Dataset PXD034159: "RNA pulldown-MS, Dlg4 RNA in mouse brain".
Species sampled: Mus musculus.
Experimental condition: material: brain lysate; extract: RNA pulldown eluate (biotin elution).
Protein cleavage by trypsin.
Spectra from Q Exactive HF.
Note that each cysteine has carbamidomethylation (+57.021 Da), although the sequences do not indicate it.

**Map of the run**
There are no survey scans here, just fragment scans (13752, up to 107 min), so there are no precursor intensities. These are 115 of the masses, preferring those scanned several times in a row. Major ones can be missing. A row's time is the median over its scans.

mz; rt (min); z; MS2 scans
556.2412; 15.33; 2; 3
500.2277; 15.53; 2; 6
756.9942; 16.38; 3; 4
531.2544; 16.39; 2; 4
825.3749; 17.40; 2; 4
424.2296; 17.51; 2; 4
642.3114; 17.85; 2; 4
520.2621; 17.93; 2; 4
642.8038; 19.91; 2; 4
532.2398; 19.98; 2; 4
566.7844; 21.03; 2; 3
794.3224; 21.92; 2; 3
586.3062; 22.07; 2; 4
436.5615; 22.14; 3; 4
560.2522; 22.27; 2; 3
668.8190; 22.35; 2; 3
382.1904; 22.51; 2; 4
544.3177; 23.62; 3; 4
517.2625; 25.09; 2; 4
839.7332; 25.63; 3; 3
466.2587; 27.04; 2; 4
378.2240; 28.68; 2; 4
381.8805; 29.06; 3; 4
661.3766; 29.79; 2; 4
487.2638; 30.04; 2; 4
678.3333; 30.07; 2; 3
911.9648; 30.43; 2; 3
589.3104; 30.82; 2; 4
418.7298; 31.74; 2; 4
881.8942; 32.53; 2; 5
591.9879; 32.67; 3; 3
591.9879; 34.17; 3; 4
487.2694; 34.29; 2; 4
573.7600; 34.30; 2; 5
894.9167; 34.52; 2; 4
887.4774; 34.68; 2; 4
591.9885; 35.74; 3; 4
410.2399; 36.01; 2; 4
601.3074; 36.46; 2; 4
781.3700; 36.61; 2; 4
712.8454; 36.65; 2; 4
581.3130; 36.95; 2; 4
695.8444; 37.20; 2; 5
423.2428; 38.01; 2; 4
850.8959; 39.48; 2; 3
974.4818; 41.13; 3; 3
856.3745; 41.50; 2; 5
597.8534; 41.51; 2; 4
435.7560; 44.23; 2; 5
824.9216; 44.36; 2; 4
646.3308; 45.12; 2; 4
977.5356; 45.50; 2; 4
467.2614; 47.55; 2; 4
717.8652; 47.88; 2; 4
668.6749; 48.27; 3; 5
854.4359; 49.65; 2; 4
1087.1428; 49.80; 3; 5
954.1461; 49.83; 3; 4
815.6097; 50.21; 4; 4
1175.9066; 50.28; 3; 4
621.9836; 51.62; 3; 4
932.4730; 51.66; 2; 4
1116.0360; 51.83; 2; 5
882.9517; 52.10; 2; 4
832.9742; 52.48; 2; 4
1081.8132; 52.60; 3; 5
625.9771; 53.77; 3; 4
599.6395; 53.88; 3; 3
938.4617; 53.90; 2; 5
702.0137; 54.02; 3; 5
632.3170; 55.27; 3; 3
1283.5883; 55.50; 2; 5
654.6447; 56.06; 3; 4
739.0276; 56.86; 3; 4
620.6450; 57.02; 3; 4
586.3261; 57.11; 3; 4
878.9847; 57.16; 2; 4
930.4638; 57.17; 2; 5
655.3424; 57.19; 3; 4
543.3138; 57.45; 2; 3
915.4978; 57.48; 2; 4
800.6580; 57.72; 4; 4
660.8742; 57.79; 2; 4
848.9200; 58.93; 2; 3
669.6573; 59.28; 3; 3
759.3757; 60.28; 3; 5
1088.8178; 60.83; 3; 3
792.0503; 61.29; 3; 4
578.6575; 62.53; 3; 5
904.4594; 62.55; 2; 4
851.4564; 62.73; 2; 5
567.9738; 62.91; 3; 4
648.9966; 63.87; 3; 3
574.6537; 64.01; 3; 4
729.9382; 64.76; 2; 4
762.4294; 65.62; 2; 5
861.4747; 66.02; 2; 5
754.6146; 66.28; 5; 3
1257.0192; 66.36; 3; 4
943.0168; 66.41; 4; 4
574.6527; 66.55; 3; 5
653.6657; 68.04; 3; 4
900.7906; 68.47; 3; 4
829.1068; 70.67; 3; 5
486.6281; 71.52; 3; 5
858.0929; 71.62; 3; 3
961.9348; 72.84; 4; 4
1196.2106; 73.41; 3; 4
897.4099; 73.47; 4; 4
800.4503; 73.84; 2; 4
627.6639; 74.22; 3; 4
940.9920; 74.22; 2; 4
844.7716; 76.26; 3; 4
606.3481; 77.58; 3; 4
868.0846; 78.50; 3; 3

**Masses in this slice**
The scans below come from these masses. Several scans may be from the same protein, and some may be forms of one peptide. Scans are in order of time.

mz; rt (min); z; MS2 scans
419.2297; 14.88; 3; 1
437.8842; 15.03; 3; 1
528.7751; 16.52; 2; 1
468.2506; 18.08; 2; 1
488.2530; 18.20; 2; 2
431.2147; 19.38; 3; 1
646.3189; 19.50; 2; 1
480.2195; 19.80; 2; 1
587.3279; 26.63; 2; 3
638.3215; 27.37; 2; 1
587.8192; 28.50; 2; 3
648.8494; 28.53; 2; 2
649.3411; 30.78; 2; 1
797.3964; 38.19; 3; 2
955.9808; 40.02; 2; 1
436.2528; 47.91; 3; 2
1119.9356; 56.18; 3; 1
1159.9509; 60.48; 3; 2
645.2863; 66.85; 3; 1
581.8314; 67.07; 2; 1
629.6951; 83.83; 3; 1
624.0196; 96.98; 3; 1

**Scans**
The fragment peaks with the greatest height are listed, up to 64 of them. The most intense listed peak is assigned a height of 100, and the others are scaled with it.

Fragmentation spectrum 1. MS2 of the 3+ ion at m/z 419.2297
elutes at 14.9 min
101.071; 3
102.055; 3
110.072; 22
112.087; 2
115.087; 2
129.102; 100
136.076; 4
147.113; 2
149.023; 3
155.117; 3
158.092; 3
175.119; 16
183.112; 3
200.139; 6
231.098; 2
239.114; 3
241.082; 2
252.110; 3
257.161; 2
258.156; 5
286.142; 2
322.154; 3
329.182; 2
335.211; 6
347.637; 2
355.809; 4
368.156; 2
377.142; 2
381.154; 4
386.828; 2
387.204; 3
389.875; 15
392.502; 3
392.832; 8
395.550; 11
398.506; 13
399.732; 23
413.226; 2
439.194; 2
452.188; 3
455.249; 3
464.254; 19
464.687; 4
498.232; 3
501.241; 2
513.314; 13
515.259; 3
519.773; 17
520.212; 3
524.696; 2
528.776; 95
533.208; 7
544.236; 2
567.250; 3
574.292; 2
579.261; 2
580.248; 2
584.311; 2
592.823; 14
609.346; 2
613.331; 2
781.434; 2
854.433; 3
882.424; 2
Candidate sequences:
1. AKEEERPQIR (0.99)
Assigned peaks:
101.071 → imm Q
102.055 → imm E
112.087 → imm R-NH3
158.092 → y1-NH3+
175.119 → y1+
183.112 → b2-NH3+
200.139 → b2+
257.161 → y4++
329.182 → b3+
335.211 → y5++
395.550 → y9+++
399.732 → y6++
413.226 → precursor-H2O+++
455.249 → y7-H2O++
464.254 → y7++
513.314 → y4+
519.773 → y8-H2O++
528.776 → y8++
544.236 → internal EEER
584.311 → y9-NH3++
592.823 → y9++
781.434 → y6-NH3+

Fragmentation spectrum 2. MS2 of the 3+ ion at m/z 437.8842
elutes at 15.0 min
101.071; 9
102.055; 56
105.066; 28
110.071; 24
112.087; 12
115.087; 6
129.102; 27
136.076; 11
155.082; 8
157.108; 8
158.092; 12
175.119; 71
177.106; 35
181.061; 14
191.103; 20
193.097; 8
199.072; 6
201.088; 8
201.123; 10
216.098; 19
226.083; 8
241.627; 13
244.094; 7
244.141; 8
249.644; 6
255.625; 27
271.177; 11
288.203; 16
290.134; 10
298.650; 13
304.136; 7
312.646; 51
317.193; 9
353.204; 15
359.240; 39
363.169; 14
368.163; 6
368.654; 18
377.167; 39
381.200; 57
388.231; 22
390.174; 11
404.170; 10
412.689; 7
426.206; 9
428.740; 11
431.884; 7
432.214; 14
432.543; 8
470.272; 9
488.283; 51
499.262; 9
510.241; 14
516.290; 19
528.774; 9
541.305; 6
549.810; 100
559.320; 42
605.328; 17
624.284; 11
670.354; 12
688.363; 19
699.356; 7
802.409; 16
Candidate sequences:
1. RSHENEAEALR (0.99)
Assigned peaks:
102.055 → imm E
110.071 → imm H
112.087 → imm R-NH3
157.108 → y1-H2O+
158.092 → y1-NH3+
175.119 → y1+
191.103 → b3++
201.088 → internal EA
216.098 → internal EN-CO
226.083 → internal EN-H2O
244.094 → internal EN
244.141 → b2+
255.625 → b4++
271.177 → y2-NH3+
288.203 → y2+
304.136 → b5-NH3++
312.646 → b5++
353.204 → a3+
359.240 → y3+
368.163 → b6-H2O++
368.654 → b6-NH3++
377.167 → b6++
381.200 → b3+
404.170 → b7-NH3++
412.689 → b7++
431.884 → precursor-H2O+++
470.272 → y4-H2O+
488.283 → y4+
510.241 → b4+
541.305 → y5-H2O+
559.320 → y5+
624.284 → b5+
670.354 → y6-H2O+
688.363 → y6+
802.409 → y7+

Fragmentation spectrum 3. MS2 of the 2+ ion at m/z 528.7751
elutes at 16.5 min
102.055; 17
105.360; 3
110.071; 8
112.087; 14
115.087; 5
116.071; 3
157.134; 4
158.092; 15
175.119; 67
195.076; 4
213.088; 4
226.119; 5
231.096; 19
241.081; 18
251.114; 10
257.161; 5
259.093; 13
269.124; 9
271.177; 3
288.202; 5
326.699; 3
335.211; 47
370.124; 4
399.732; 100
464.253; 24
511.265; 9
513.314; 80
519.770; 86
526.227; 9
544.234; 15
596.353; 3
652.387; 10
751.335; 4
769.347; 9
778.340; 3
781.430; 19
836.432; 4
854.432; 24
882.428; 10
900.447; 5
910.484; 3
Compared with scan 1, this peptide measures about 199.13 Da lighter. Shared peaks include scan 1's y1+, y4+, y4++, y5++, y6++ and y7++.
Candidate sequences:
1. EEERPQIR (0.99)
Assigned peaks:
102.055 → a1+
112.087 → imm R-NH3
158.092 → y1-NH3+
175.119 → y1+
226.119 → internal PQ
231.096 → a2+
241.081 → b2-H2O+
257.161 → y4++
259.093 → b2+
271.177 → y2-NH3+
288.202 → y2+
326.699 → y5-NH3++
335.211 → y5++
370.124 → b3-H2O+
399.732 → y6++
464.253 → y7++
511.265 → internal ERPQ
513.314 → y4+
519.770 → precursor-H2O++
526.227 → b4-H2O+
544.234 → b4+
652.387 → y5-NH3+
751.335 → b6-H2O+
769.347 → b6+
781.430 → y6-NH3+
854.432 → a7+
882.428 → b7+

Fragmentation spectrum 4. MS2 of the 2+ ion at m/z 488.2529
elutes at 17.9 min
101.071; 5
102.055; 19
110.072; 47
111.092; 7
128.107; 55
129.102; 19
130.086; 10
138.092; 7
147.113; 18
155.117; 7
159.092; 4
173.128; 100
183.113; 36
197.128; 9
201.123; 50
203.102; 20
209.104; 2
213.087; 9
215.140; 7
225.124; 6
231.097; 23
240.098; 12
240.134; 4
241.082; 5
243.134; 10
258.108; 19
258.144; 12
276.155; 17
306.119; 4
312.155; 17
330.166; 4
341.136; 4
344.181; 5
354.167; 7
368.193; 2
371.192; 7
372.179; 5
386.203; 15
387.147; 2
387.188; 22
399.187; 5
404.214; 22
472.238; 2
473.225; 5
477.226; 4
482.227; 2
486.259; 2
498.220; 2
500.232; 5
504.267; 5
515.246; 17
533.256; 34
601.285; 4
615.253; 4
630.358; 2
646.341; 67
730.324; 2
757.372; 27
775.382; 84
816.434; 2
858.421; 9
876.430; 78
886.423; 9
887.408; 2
Candidate sequences:
1. VTELEQEK (0.99)
Assigned peaks:
101.071 → imm Q
102.055 → imm E
129.102 → y1-H2O+
130.086 → y1-NH3+
147.113 → y1+
173.128 → a2+
183.113 → b2-H2O+
201.123 → b2+
203.102 → internal TE-CO
213.087 → internal TE-H2O
215.140 → internal EL-CO
225.124 → internal EL-H2O
231.097 → internal TE
240.098 → internal EQ-H2O
243.134 → internal EL
258.108 → internal EQ
258.144 → y2-H2O+
276.155 → y2+
312.155 → b3-H2O+
330.166 → b3+
344.181 → internal TEL
354.167 → internal ELE-H2O
371.192 → internal LEQ
372.179 → internal ELE
386.203 → y3-H2O+
387.188 → y3-NH3+
404.214 → y3+
473.225 → internal TELE
500.232 → internal ELEQ
515.246 → y4-H2O+
533.256 → y4+
646.341 → y5+
757.372 → y6-H2O+
775.382 → y6+
858.421 → y7-H2O+
876.430 → y7+

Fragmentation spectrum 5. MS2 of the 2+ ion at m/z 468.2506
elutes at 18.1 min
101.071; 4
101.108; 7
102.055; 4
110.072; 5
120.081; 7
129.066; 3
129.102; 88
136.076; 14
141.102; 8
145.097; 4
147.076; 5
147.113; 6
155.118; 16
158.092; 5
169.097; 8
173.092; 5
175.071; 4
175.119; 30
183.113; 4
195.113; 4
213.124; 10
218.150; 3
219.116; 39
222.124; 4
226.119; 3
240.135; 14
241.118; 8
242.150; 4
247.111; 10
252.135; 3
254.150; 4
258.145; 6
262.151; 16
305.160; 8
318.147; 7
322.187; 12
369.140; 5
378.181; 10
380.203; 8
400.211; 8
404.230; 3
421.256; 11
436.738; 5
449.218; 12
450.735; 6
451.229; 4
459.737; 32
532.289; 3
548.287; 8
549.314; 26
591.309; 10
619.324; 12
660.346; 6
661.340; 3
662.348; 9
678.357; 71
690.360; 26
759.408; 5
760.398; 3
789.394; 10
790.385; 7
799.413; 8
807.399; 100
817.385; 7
Candidate sequences:
1. KEEQVFR (0.99)
Assigned peaks:
101.071 → imm Q
101.108 → a1+
102.055 → imm E
120.081 → imm F
158.092 → y1-NH3+
175.119 → y1+
240.135 → b2-H2O+
241.118 → b2-NH3+
258.145 → b2+
305.160 → y2-NH3+
322.187 → y2+
404.230 → y3-NH3+
421.256 → y3+
459.737 → precursor-NH3++
532.289 → y4-NH3+
549.314 → y4+
660.346 → y5-H2O+
678.357 → y5+
789.394 → y6-H2O+
807.399 → y6+
Likely co-fragmented peptide: M[+15.9949]VAAVACAK (2+), giving y1+ 147.113, y2+ 218.150, b2+ 247.111, b3+ 318.147, y3+ 378.181, y4+ 449.218, y5+ 548.287, y6+ 619.324, y7+ 690.360

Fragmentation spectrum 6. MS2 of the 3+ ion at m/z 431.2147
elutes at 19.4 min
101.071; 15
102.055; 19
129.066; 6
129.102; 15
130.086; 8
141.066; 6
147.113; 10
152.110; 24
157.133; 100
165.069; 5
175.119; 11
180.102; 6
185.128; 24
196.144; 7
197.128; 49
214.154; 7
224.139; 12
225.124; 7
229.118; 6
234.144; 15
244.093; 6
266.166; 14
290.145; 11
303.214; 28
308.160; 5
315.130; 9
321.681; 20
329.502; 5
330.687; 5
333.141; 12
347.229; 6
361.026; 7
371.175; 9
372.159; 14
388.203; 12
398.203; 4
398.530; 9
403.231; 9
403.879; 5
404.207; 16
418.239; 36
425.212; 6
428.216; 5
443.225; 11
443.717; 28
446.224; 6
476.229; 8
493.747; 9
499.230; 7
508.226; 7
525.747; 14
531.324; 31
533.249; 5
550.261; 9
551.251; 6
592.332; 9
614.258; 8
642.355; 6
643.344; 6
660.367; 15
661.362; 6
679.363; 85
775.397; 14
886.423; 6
Candidate sequences:
1. QLM[+15.9949]QDELDRK (0.99)
Assigned peaks:
101.071 → a1+
102.055 → imm E
129.102 → y1-H2O+
130.086 → y1-NH3+
147.113 → y1+
152.110 → y2++
214.154 → a2+
224.139 → b2-H2O+
225.124 → b2-NH3+
229.118 → internal LD
244.093 → internal QD
266.166 → y4++
303.214 → y2+
321.681 → y5-H2O++
330.687 → y5++
371.175 → b3-H2O+
372.159 → b3-NH3+
388.203 → y6++
418.239 → y3+
425.212 → precursor-H2O+++
443.225 → y7-H2O++
443.717 → y7-NH3++
493.747 → y8-CH4SO++
499.230 → b4-H2O+
525.747 → y8++
531.324 → y4+
614.258 → b5-H2O+
642.355 → y5-H2O+
643.344 → y5-NH3+
660.367 → y5+
775.397 → y6+
886.423 → y7-NH3+

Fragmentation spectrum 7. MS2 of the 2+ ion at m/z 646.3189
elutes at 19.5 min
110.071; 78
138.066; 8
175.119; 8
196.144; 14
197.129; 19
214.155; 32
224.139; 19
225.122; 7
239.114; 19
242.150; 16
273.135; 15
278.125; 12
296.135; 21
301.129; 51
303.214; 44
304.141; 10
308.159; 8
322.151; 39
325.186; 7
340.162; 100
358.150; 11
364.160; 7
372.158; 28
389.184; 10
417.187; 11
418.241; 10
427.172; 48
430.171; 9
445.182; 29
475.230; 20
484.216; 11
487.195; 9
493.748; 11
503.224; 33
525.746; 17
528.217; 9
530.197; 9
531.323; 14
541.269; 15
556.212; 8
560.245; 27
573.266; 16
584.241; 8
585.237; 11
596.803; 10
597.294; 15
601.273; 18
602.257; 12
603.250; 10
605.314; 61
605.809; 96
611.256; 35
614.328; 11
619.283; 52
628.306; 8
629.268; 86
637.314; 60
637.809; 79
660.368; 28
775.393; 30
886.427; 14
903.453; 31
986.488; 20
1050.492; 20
Same neutral mass as scan 6, at another charge and at about the same time. Shared peaks include scan 6's y2+, y3+, y4+, y5+, y6+ and y8++.
Candidate sequences:
1. QLM[+15.9949]QDELDRK (0.99)
Assigned peaks:
214.155 → a2+
224.139 → b2-H2O+
225.122 → b2-NH3+
242.150 → b2+
303.214 → y2+
325.186 → b3-CH4SO+
372.158 → b3-NH3+
389.184 → b3+
418.241 → y3+
493.748 → y8-CH4SO++
525.746 → y8++
531.323 → y4+
573.266 → b9++
637.314 → precursor-H2O++
637.809 → precursor-NH3++
660.368 → y5+
775.393 → y6+
886.427 → y7-NH3+
903.453 → y7+
986.488 → y8-CH4SO+
1050.492 → y8+

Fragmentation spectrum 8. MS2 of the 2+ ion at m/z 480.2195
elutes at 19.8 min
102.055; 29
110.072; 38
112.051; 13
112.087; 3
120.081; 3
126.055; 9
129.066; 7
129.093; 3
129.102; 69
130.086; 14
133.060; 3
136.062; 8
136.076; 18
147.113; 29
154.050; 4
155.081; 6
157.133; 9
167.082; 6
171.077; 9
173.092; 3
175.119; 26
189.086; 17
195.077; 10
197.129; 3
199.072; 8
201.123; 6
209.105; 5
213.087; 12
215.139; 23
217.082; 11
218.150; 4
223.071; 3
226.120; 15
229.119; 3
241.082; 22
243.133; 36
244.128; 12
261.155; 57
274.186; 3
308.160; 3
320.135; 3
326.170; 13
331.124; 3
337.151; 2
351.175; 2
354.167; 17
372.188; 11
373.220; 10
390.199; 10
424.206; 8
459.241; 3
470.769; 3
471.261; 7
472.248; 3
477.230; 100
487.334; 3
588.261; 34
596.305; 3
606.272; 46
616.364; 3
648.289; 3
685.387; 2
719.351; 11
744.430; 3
Candidate sequences:
1. [-17.0265]-QELESENK (0.99)
Assigned peaks:
102.055 → imm E
129.102 → y1-H2O+
130.086 → y1-NH3+
147.113 → y1+
189.086 → internal ES-CO
199.072 → internal ES-H2O
213.087 → a2+
215.139 → internal EL-CO
217.082 → internal ES
223.071 → b2-H2O+
241.082 → b2+
243.133 → internal EL
244.128 → y2-NH3+
261.155 → y2+
326.170 → a3+
331.124 → internal SEN
351.175 → y6-H2O++
354.167 → b3+
372.188 → y3-H2O+
390.199 → y3+
477.230 → y4+
588.261 → y5-H2O+
606.272 → y5+
719.351 → y6+

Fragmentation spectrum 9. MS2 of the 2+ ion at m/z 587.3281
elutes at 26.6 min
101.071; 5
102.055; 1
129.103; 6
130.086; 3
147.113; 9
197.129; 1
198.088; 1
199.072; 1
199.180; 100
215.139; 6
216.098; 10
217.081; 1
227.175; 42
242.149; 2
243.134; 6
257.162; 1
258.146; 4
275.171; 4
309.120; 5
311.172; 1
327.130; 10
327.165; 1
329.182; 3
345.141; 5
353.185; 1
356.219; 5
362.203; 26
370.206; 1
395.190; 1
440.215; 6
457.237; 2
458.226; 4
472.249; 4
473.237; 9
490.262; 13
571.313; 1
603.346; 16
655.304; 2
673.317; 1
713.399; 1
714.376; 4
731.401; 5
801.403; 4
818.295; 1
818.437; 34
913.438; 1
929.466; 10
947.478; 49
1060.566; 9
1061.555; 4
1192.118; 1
Candidate sequences:
1. LLESQLQSQK (0.99)
Assigned peaks:
101.071 → imm Q
102.055 → imm E
129.103 → y1-H2O+
130.086 → y1-NH3+
147.113 → y1+
198.088 → internal SQ-H2O
199.072 → internal ES-H2O
199.180 → a2+
215.139 → internal LE-CO
216.098 → internal SQ
217.081 → internal ES
227.175 → b2+
242.149 → internal QL
243.134 → internal LE
257.162 → y2-H2O+
258.146 → y2-NH3+
275.171 → y2+
311.172 → internal SQL-H2O
327.130 → internal ESQ-H2O
329.182 → internal SQL
345.141 → internal ESQ
356.219 → b3+
362.203 → y3+
370.206 → internal QLQ
457.237 → internal SQLQ
458.226 → internal LESQ
472.249 → y4-H2O+
473.237 → y4-NH3+
490.262 → y4+
571.313 → b5+
603.346 → y5+
713.399 → y6-H2O+
714.376 → y6-NH3+
731.401 → y6+
801.403 → y7-NH3+
818.437 → y7+
929.466 → y8-H2O+
947.478 → y8+
1060.566 → y9+

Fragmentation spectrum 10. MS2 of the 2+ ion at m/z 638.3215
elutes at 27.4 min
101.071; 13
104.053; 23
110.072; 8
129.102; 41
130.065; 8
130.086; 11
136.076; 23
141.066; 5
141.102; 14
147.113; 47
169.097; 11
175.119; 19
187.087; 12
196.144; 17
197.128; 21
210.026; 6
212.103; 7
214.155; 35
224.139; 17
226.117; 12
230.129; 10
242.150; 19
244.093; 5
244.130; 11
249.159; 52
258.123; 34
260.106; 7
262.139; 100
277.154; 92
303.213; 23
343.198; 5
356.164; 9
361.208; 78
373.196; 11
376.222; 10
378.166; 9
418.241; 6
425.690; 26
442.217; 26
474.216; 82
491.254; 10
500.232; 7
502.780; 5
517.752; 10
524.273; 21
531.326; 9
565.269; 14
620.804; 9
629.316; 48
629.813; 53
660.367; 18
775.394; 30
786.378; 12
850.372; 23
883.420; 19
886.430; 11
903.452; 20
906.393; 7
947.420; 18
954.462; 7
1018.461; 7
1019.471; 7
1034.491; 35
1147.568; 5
Compared with scan 6, this peptide measures about 15.99 Da lighter. Recurring here: scan 6's y1+, y2+, y3+, y4+, y5+ and y6+. Moved by the same mass, divided by the ion's charge: scan 6's y8++ to 517.752.
Candidate sequences:
1. QLMQDELDRK (0.99)
Assigned peaks:
101.071 → a1+
104.053 → imm M
129.102 → y1-H2O+
130.086 → y1-NH3+
147.113 → y1+
214.155 → a2+
224.139 → b2-H2O+
242.150 → b2+
303.213 → y2+
356.164 → b3-NH3+
418.241 → y3+
517.752 → y8++
531.326 → y4+
565.269 → b9++
629.316 → precursor-H2O++
629.813 → precursor-NH3++
660.367 → y5+
775.394 → y6+
886.430 → y7-NH3+
903.452 → y7+
1034.491 → y8+
1147.568 → y9+

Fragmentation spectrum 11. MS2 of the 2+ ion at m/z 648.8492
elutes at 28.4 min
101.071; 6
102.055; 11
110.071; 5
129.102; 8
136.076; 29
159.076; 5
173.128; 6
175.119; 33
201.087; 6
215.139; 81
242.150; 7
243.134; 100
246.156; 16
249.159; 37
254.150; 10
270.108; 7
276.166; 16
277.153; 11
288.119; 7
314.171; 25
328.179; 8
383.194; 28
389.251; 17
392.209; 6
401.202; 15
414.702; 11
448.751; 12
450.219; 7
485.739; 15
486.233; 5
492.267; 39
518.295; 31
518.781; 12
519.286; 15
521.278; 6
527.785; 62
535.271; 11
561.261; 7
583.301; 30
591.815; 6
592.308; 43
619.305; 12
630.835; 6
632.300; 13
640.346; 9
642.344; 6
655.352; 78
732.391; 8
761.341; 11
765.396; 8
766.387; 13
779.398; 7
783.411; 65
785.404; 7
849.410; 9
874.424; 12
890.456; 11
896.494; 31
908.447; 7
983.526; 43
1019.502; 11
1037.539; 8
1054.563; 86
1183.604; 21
Candidate sequences:
1. IEASLQHEITR (0.99)
Assigned peaks:
101.071 → imm Q
102.055 → imm E
110.071 → imm H
159.076 → internal AS
175.119 → y1+
201.087 → internal EA
215.139 → a2+
242.150 → internal LQ
243.134 → b2+
270.108 → internal EAS-H2O
276.166 → y2+
288.119 → internal EAS
314.171 → b3+
328.179 → y5++
383.194 → b4-H2O+
389.251 → y3+
392.209 → y6++
401.202 → b4+
448.751 → y7++
492.267 → y8++
518.295 → y4+
518.781 → y9-H2O++
519.286 → y9-H2O++ iso1
527.785 → y9++
583.301 → y10-H2O++
592.308 → y10++
642.344 → b6+
655.352 → y5+
765.396 → y6-H2O+
766.387 → y6-NH3+
779.398 → b7+
783.411 → y6+
896.494 → y7+
908.447 → b8+
983.526 → y8+
1037.539 → y9-NH3+
1054.563 → y9+
1183.604 → y10+
Likely co-fragmented peptide: RRQEEEAAVLEAGEEAR (3+), giving y2+ 246.156, y5+ 561.261, y6+ 632.300, y7+ 761.341, y8+ 874.424

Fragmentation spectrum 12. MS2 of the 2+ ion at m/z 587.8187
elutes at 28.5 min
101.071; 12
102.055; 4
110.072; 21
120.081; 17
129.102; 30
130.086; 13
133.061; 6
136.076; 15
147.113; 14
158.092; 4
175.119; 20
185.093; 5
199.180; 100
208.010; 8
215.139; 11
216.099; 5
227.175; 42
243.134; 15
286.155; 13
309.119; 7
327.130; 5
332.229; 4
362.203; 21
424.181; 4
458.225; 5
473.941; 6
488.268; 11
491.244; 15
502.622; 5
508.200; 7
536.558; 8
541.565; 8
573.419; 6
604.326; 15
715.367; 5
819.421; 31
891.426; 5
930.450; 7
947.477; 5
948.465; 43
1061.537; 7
Relative to scan 9, the neutral mass is about 0.98 Da heavier. Shared peaks include that scan's b2+, y1+ and y3+. Moved by the same mass: scan 9's y4+ to 491.244, y5+ to 604.326, y7+ to 819.421, y8+ to 948.465, y9+ to 1061.537.
Candidate sequences:
1. LLESQLQ[+0.9840]SQK (0.95)
Assigned peaks:
101.071 → imm Q
102.055 → imm E
129.102 → y1-H2O+
130.086 → y1-NH3+
147.113 → y1+
199.180 → a2+
215.139 → internal LE-CO
216.099 → internal SQ
227.175 → b2+
243.134 → internal LE
362.203 → y3+
458.225 → internal LESQ
491.244 → y4+
604.326 → y5+
715.367 → y6-NH3+
819.421 → y7+
930.450 → y8-H2O+
948.465 → y8+
1061.537 → y9+

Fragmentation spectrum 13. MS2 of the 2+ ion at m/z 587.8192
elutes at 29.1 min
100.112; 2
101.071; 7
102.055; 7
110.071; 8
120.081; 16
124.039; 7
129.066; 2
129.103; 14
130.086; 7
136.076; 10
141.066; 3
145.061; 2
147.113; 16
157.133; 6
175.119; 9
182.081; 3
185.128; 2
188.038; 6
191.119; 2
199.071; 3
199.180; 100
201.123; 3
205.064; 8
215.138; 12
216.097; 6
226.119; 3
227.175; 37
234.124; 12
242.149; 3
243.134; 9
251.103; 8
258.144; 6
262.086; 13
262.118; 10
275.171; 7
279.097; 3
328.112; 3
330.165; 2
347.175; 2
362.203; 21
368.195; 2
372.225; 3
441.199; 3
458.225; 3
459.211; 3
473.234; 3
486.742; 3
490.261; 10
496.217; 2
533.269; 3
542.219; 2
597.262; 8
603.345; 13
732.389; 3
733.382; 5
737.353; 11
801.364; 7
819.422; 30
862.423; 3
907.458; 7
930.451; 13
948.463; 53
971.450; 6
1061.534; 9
The same precursor as scan 12. A modification may sit on another residue here, which would move the fragments between the two sites. Shared peaks include that scan's b2+, y1+, y3+, y7+ and y8+.
Candidate sequences:
1. LLESQ[+0.9840]LQSQK (0.99)
Assigned peaks:
101.071 → imm Q
102.055 → imm E
129.103 → y1-H2O+
130.086 → y1-NH3+
147.113 → y1+
199.180 → a2+
215.138 → internal LE-CO
216.097 → internal QS
227.175 → b2+
242.149 → internal LQ
243.134 → internal LE
258.144 → y2-NH3+
275.171 → y2+
330.165 → internal LES
362.203 → y3+
458.225 → internal SQ[+0.9840]LQ
459.211 → internal LESQ[+0.9840]
473.234 → y4-NH3+
490.261 → y4+
603.345 → y5+
732.389 → y6+
819.422 → y7+
930.451 → y8-H2O+
948.463 → y8+

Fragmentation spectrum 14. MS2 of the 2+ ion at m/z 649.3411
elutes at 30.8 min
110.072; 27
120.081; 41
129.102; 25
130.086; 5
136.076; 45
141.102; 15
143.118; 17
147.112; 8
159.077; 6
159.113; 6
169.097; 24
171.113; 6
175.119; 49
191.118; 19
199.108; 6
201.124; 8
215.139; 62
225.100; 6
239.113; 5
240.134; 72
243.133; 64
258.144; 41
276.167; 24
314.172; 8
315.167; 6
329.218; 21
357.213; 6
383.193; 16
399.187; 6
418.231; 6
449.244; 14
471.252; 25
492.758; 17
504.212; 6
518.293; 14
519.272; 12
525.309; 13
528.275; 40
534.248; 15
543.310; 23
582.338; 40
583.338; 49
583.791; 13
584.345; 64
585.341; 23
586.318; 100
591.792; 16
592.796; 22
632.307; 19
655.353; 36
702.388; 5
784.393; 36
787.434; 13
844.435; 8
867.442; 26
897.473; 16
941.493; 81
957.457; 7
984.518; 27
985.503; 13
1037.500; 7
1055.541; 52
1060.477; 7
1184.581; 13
Compared with scan 11, this peptide measures about 0.98 Da heavier. Shared peaks include that scan's b2+, b3+, y1+, y2+, y4+ and y5+. Shifted by that mass, divided by the ion's charge: scan 11's y6+ to 784.393, y7+ to 897.473, y7++ to 449.244, y8+ to 984.518, y8++ to 492.758.
Candidate sequences:
1. IEASLQ[+0.9840]HEITR (0.99)
Assigned peaks:
110.072 → imm H
175.119 → y1+
215.139 → a2+
243.133 → b2+
276.167 → y2+
314.172 → b3+
383.193 → b4-H2O+
449.244 → y7++
492.758 → y8++
518.293 → y4+
519.272 → y9-H2O++
528.275 → y9++
583.791 → y10-H2O++
592.796 → y10++
655.353 → y5+
784.393 → y6+
897.473 → y7+
984.518 → y8+
1055.541 → y9+
1184.581 → y10+

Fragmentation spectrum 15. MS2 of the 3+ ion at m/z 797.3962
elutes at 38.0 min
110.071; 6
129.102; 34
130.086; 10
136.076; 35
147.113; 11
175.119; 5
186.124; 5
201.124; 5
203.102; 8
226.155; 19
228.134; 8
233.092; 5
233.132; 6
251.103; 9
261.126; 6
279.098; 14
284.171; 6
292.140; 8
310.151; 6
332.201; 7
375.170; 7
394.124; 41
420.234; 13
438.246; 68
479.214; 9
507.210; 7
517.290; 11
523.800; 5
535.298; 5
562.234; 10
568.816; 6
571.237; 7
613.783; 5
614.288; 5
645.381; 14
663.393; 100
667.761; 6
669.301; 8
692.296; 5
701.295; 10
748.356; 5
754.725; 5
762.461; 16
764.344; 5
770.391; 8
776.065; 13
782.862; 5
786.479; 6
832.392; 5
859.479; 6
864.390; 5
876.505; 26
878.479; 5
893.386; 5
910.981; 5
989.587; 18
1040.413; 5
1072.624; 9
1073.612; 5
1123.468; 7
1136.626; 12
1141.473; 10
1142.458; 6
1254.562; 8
Candidate sequences:
1. YDDLKEEM[+15.9949]TLM[+15.9949]LNVPKPGHK (0.99)
Assigned peaks:
110.071 → imm H
129.102 → y1-H2O+
130.086 → y1-NH3+
136.076 → imm Y
147.113 → y1+
226.155 → internal PK
228.134 → internal LN
233.132 → internal LM[+15.9949]-CO
251.103 → a2+
261.126 → internal LM[+15.9949]
279.098 → b2+
284.171 → y2+
292.140 → internal PGH
332.201 → y6++
375.170 → internal M[+15.9949]LN
394.124 → b3+
420.234 → y4-H2O+
438.246 → y4+
479.214 → a4+
507.210 → b4+
517.290 → internal PKPGH
562.234 → b9-H2O++
568.816 → y10++
571.237 → b9++
663.393 → y6+
692.296 → b11-H2O++
701.295 → b11++
762.461 → y7+
764.344 → b6+
776.065 → precursor-CH4SO+++
859.479 → y8-NH3+
864.390 → b14++
876.505 → y8+
893.386 → b7+
989.587 → y9+
1040.413 → b8+
1072.624 → y10-CH4SO+
1123.468 → b9-H2O+
1136.626 → y10+
1141.473 → b9+
1254.562 → b10+

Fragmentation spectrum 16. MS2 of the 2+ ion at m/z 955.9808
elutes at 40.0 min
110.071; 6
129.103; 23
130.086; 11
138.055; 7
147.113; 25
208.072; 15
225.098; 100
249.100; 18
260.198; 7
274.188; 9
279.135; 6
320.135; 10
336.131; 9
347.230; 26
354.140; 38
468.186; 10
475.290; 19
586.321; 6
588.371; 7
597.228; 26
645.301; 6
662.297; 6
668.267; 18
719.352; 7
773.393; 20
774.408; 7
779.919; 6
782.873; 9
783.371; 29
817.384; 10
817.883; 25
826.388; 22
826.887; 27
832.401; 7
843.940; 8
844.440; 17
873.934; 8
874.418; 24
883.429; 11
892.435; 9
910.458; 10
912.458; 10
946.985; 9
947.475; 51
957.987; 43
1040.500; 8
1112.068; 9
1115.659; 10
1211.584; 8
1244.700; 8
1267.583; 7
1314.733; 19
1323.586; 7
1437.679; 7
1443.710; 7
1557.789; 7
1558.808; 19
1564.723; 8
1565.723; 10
Candidate sequences:
1. SHENEAEALRGEIQSLK (0.99)
Assigned peaks:
110.071 → imm H
129.103 → y1-H2O+
130.086 → y1-NH3+
147.113 → y1+
225.098 → b2+
260.198 → y2+
336.131 → b3-H2O+
347.230 → y3+
354.140 → b3+
468.186 → b4+
475.290 → y4+
588.371 → y5+
597.228 → b5+
662.297 → b12++
668.267 → b6+
782.873 → b14++
817.384 → b15-H2O++
817.883 → b15-NH3++
826.388 → b15++
826.887 → b15++ iso1
843.940 → y15++
873.934 → b16-H2O++
874.418 → b16-NH3++
912.458 → y16++
946.985 → precursor-H2O++
947.475 → precursor-NH3++
1314.733 → y12+
1323.586 → b12+
1564.723 → b14+
1565.723 → b14+ iso1

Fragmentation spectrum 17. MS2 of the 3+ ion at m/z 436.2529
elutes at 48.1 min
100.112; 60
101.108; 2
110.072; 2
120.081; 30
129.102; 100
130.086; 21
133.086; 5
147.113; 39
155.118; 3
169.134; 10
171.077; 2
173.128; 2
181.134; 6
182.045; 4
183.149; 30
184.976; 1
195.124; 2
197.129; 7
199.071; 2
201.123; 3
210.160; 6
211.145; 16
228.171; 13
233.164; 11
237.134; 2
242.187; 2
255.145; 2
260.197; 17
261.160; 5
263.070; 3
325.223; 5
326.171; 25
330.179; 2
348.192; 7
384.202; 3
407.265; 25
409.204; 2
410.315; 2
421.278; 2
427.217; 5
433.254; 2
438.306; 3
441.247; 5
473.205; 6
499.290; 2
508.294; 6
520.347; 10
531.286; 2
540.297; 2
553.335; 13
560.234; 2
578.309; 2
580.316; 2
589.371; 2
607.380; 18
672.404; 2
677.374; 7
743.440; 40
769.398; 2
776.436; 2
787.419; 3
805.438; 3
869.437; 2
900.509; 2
Candidate sequences:
1. KVPLDM[+15.9949]SLFLK (0.99)
Assigned peaks:
101.108 → a1+
120.081 → imm F
129.102 → y1-H2O+
130.086 → y1-NH3+
147.113 → y1+
210.160 → b2-H2O+
211.145 → b2-NH3+
228.171 → b2+
242.187 → y2-H2O+
260.197 → y2+
325.223 → b3+
326.171 → internal PLD
330.179 → internal SLF-H2O
348.192 → internal SLF
407.265 → y3+
410.315 → a4+
421.278 → b4-NH3+
438.306 → b4+
473.205 → internal PLDM[+15.9949]
508.294 → y9-CH4SO++
520.347 → y4+
531.286 → y9-H2O++
540.297 → y9++
553.335 → b5+
560.234 → internal PLDM[+15.9949]S
589.371 → y5-H2O+
607.380 → y5+
769.398 → b7-H2O+
869.437 → y7+

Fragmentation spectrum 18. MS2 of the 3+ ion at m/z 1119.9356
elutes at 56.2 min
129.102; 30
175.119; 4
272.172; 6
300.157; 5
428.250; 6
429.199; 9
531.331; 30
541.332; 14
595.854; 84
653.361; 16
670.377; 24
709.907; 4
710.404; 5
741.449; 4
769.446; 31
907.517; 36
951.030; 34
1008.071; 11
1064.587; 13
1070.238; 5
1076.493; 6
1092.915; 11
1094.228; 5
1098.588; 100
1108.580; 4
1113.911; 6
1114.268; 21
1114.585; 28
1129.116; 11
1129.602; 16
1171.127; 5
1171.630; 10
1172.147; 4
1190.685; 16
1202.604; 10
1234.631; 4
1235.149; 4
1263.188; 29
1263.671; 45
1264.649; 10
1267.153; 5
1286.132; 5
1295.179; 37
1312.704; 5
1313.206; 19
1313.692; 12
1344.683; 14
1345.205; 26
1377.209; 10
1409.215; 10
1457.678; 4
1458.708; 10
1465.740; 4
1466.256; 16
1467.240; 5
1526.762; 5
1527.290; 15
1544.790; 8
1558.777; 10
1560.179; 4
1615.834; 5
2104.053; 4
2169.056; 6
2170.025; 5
Candidate sequences:
1. KIGELEVGQM[+15.9949]ENISPGQIIDEPIRPVNIPR (0.99)
Assigned peaks:
175.119 → y1+
272.172 → y2+
300.157 → internal IGE
428.250 → b4+
429.199 → internal GELE
531.331 → y9++
541.332 → b5+
595.854 → y10++
653.361 → y11++
670.377 → b6+
709.907 → y12++
710.404 → y12++ iso1
741.449 → a7+
769.446 → b7+
907.517 → y16++
951.030 → y17++
1064.587 → y19++
1113.911 → precursor-H2O+++
1114.268 → precursor-NH3+++
1129.116 → y20++
1190.685 → y10+
1295.179 → y23++
1409.215 → y25++
1526.762 → b14-H2O+
1558.777 → y28++

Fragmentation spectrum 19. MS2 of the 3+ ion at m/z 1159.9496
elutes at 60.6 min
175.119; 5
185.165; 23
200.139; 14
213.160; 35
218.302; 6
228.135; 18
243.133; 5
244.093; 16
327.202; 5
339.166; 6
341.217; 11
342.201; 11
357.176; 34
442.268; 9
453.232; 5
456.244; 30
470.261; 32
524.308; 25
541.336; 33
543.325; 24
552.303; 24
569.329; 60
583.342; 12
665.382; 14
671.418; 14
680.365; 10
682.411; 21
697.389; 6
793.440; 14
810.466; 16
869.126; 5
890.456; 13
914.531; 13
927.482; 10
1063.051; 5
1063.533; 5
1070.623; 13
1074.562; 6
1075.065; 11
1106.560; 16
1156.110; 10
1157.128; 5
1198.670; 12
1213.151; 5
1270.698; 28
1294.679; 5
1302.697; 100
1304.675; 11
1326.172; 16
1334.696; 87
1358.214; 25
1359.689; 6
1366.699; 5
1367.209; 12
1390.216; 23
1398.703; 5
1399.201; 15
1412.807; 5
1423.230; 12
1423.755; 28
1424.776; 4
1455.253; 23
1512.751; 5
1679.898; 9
Candidate sequences:
1. VLENILQPM[+15.9949]IVSGM[+15.9949]LEHETIQGVSGVKPTGLR (0.99)
Assigned peaks:
175.119 → y1+
185.165 → a2+
200.139 → internal NI-CO
213.160 → b2+
228.135 → internal NI
243.133 → internal LE
244.093 → internal EN
327.202 → y6-H2O++
339.166 → internal LEN-H2O
341.217 → internal NIL
342.201 → b3+
357.176 → internal LEN
456.244 → b4+
470.261 → internal LENI
541.336 → a5+
543.325 → y5+
552.303 → b5-NH3+
569.329 → b5+
665.382 → b6-NH3+
671.418 → y6+
682.411 → b6+
793.440 → b7-NH3+
810.466 → b7+
914.531 → y9+
1063.051 → y20++
1070.623 → y11+
1106.560 → y21++
1156.110 → y22++
1198.670 → y12+
1302.697 → y25-CH4SO++
1326.172 → b24++
1334.696 → y25++
1390.216 → y26-NH3++
1398.703 → y26++
1399.201 → y26++ iso1
1412.807 → y14+
1455.253 → y27++

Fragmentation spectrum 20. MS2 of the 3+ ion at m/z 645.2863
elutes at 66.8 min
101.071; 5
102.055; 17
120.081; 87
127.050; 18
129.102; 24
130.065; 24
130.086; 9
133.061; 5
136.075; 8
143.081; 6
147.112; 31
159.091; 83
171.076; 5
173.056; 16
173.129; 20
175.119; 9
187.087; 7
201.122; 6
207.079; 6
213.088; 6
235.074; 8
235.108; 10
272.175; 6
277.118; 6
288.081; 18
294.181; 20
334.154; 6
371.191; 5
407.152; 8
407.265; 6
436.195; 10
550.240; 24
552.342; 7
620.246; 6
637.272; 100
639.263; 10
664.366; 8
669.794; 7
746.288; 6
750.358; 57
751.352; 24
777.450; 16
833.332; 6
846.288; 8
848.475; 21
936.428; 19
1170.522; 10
Candidate sequences:
1. GDDFETVSFWLSNTCR (0.99)
Assigned peaks:
102.055 → imm E
120.081 → imm F
159.091 → imm W
173.056 → b2+
173.129 → internal TV-CO
175.119 → y1+
201.122 → internal TV
235.108 → internal SF
277.118 → internal FE
288.081 → b3+
334.154 → internal FW
436.195 → y3+
550.240 → y4+
620.246 → y5-NH3+
637.272 → y5+
746.288 → b7-H2O+
750.358 → y6+
833.332 → b8-H2O+
936.428 → y7+
1170.522 → y9+

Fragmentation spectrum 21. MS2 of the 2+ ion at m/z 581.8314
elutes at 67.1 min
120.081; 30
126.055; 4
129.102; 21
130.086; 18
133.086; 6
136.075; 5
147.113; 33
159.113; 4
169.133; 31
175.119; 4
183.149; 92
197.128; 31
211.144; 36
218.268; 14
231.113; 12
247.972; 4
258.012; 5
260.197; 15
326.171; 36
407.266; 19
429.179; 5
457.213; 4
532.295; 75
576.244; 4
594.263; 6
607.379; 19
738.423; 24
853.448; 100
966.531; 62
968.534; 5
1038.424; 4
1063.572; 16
Relative to scan 17, this peptide measures about 144.09 Da lighter. Recurring here: that scan's y1+, y2+, y3+ and y5+.
Candidate sequences:
1. VPLDMSLFLK (0.99)
Assigned peaks:
120.081 → imm F
129.102 → y1-H2O+
130.086 → y1-NH3+
147.113 → y1+
169.133 → a2+
183.149 → internal PL-CO
197.128 → b2+
211.144 → internal PL
260.197 → y2+
326.171 → internal PLD
407.266 → y3+
457.213 → internal PLDM
532.295 → y9++
607.379 → y5+
738.423 → y6+
853.448 → y7+
966.531 → y8+

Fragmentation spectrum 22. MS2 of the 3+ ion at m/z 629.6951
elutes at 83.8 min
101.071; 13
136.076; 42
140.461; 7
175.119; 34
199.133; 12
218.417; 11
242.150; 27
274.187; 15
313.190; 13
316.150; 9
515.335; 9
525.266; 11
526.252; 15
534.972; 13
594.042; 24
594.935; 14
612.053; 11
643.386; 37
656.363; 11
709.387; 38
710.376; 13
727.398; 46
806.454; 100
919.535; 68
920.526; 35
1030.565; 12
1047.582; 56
Candidate sequences:
1. QVLSDLAIQIYQQLVR (0.99)
Assigned peaks:
101.071 → a1+
136.076 → imm Y
175.119 → y1+
242.150 → internal IQ
274.187 → y2+
316.150 → internal LSD
515.335 → y4+
525.266 → b5-H2O+
526.252 → b5-NH3+
643.386 → y5+
656.363 → b6+
709.387 → b7-H2O+
710.376 → b7-NH3+
727.398 → b7+
806.454 → y6+
919.535 → y7+
1030.565 → y8-NH3+
1047.582 → y8+

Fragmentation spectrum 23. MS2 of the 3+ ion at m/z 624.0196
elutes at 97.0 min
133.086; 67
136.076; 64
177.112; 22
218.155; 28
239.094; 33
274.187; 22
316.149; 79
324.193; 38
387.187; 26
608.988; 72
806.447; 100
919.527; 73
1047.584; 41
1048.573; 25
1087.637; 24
Against scan 22, this peptide measures about 17.03 Da lighter. Shared peaks include scan 22's y2+, y6+, y7+ and y8+.
Candidate sequences:
1. [-17.0265]-QVLSDLAIQIYQQLVR (0.90)
Assigned peaks:
136.076 → imm Y
274.187 → y2+
316.149 → internal LSD
324.193 → b3+
387.187 → internal SDLA
806.447 → y6+
919.527 → y7+
1047.584 → y8+

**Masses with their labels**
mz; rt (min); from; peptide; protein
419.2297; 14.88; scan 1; AKEEERPQIR; Myo5a
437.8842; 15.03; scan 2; RSHENEAEALR; Myo5a
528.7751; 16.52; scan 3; EEERPQIR; Myo5a
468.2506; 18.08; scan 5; KEEQVFR; Myo5a
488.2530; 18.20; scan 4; VTELEQEK; Myo5a
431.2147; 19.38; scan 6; QLM[+15.9949]QDELDRK; Myo5a
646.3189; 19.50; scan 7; QLM[+15.9949]QDELDRK; Myo5a
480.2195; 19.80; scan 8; [-17.0265]-QELESENK; Myo5a (or a close relative)
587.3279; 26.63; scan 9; LLESQLQSQK; Myo5a
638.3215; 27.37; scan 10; QLMQDELDRK; Myo5a
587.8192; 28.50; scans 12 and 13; LLESQ[+0.9840]LQSQK; Myo5a
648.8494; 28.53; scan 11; IEASLQHEITR; Myo5a
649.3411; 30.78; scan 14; IEASLQ[+0.9840]HEITR; Myo5a
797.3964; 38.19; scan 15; YDDLKEEM[+15.9949]TLM[+15.9949]LNVPKPGHK; Myo5a
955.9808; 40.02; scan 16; SHENEAEALRGEIQSLK; Myo5a
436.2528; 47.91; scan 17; KVPLDM[+15.9949]SLFLK; Myo5a
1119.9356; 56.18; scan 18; KIGELEVGQM[+15.9949]ENISPGQIIDEPIRPVNIPR; Myo5a
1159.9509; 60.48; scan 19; VLENILQPM[+15.9949]IVSGM[+15.9949]LEHETIQGVSGVKPTGLR; Myo5a
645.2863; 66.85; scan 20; GDDFETVSFWLSNTCR; Myo5a
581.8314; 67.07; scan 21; VPLDMSLFLK; Myo5a
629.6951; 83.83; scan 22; QVLSDLAIQIYQQLVR; Myo5a
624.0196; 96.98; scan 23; [-17.0265]-QVLSDLAIQIYQQLVR; Myo5a

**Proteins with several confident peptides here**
- Scans 1, 2, 3, 4, 5, 6, 7, 8, 9, 10, 11, 12, 13, 14, 15, 16, 17, 18, 19, 20, 21, 22 and 23: 17 peptides of Unconventional myosin-Va (Myo5a, Q99104). These scans cover residues 1092-1111, 1147-1157, 1162-1185, 1188-1197, 1209-1216, 1321-1348, 1370-1380, 1437-1466, 1546-1561 and 1598-1645 of its 1853 residues. 1 of the peptides could also come from a close relative.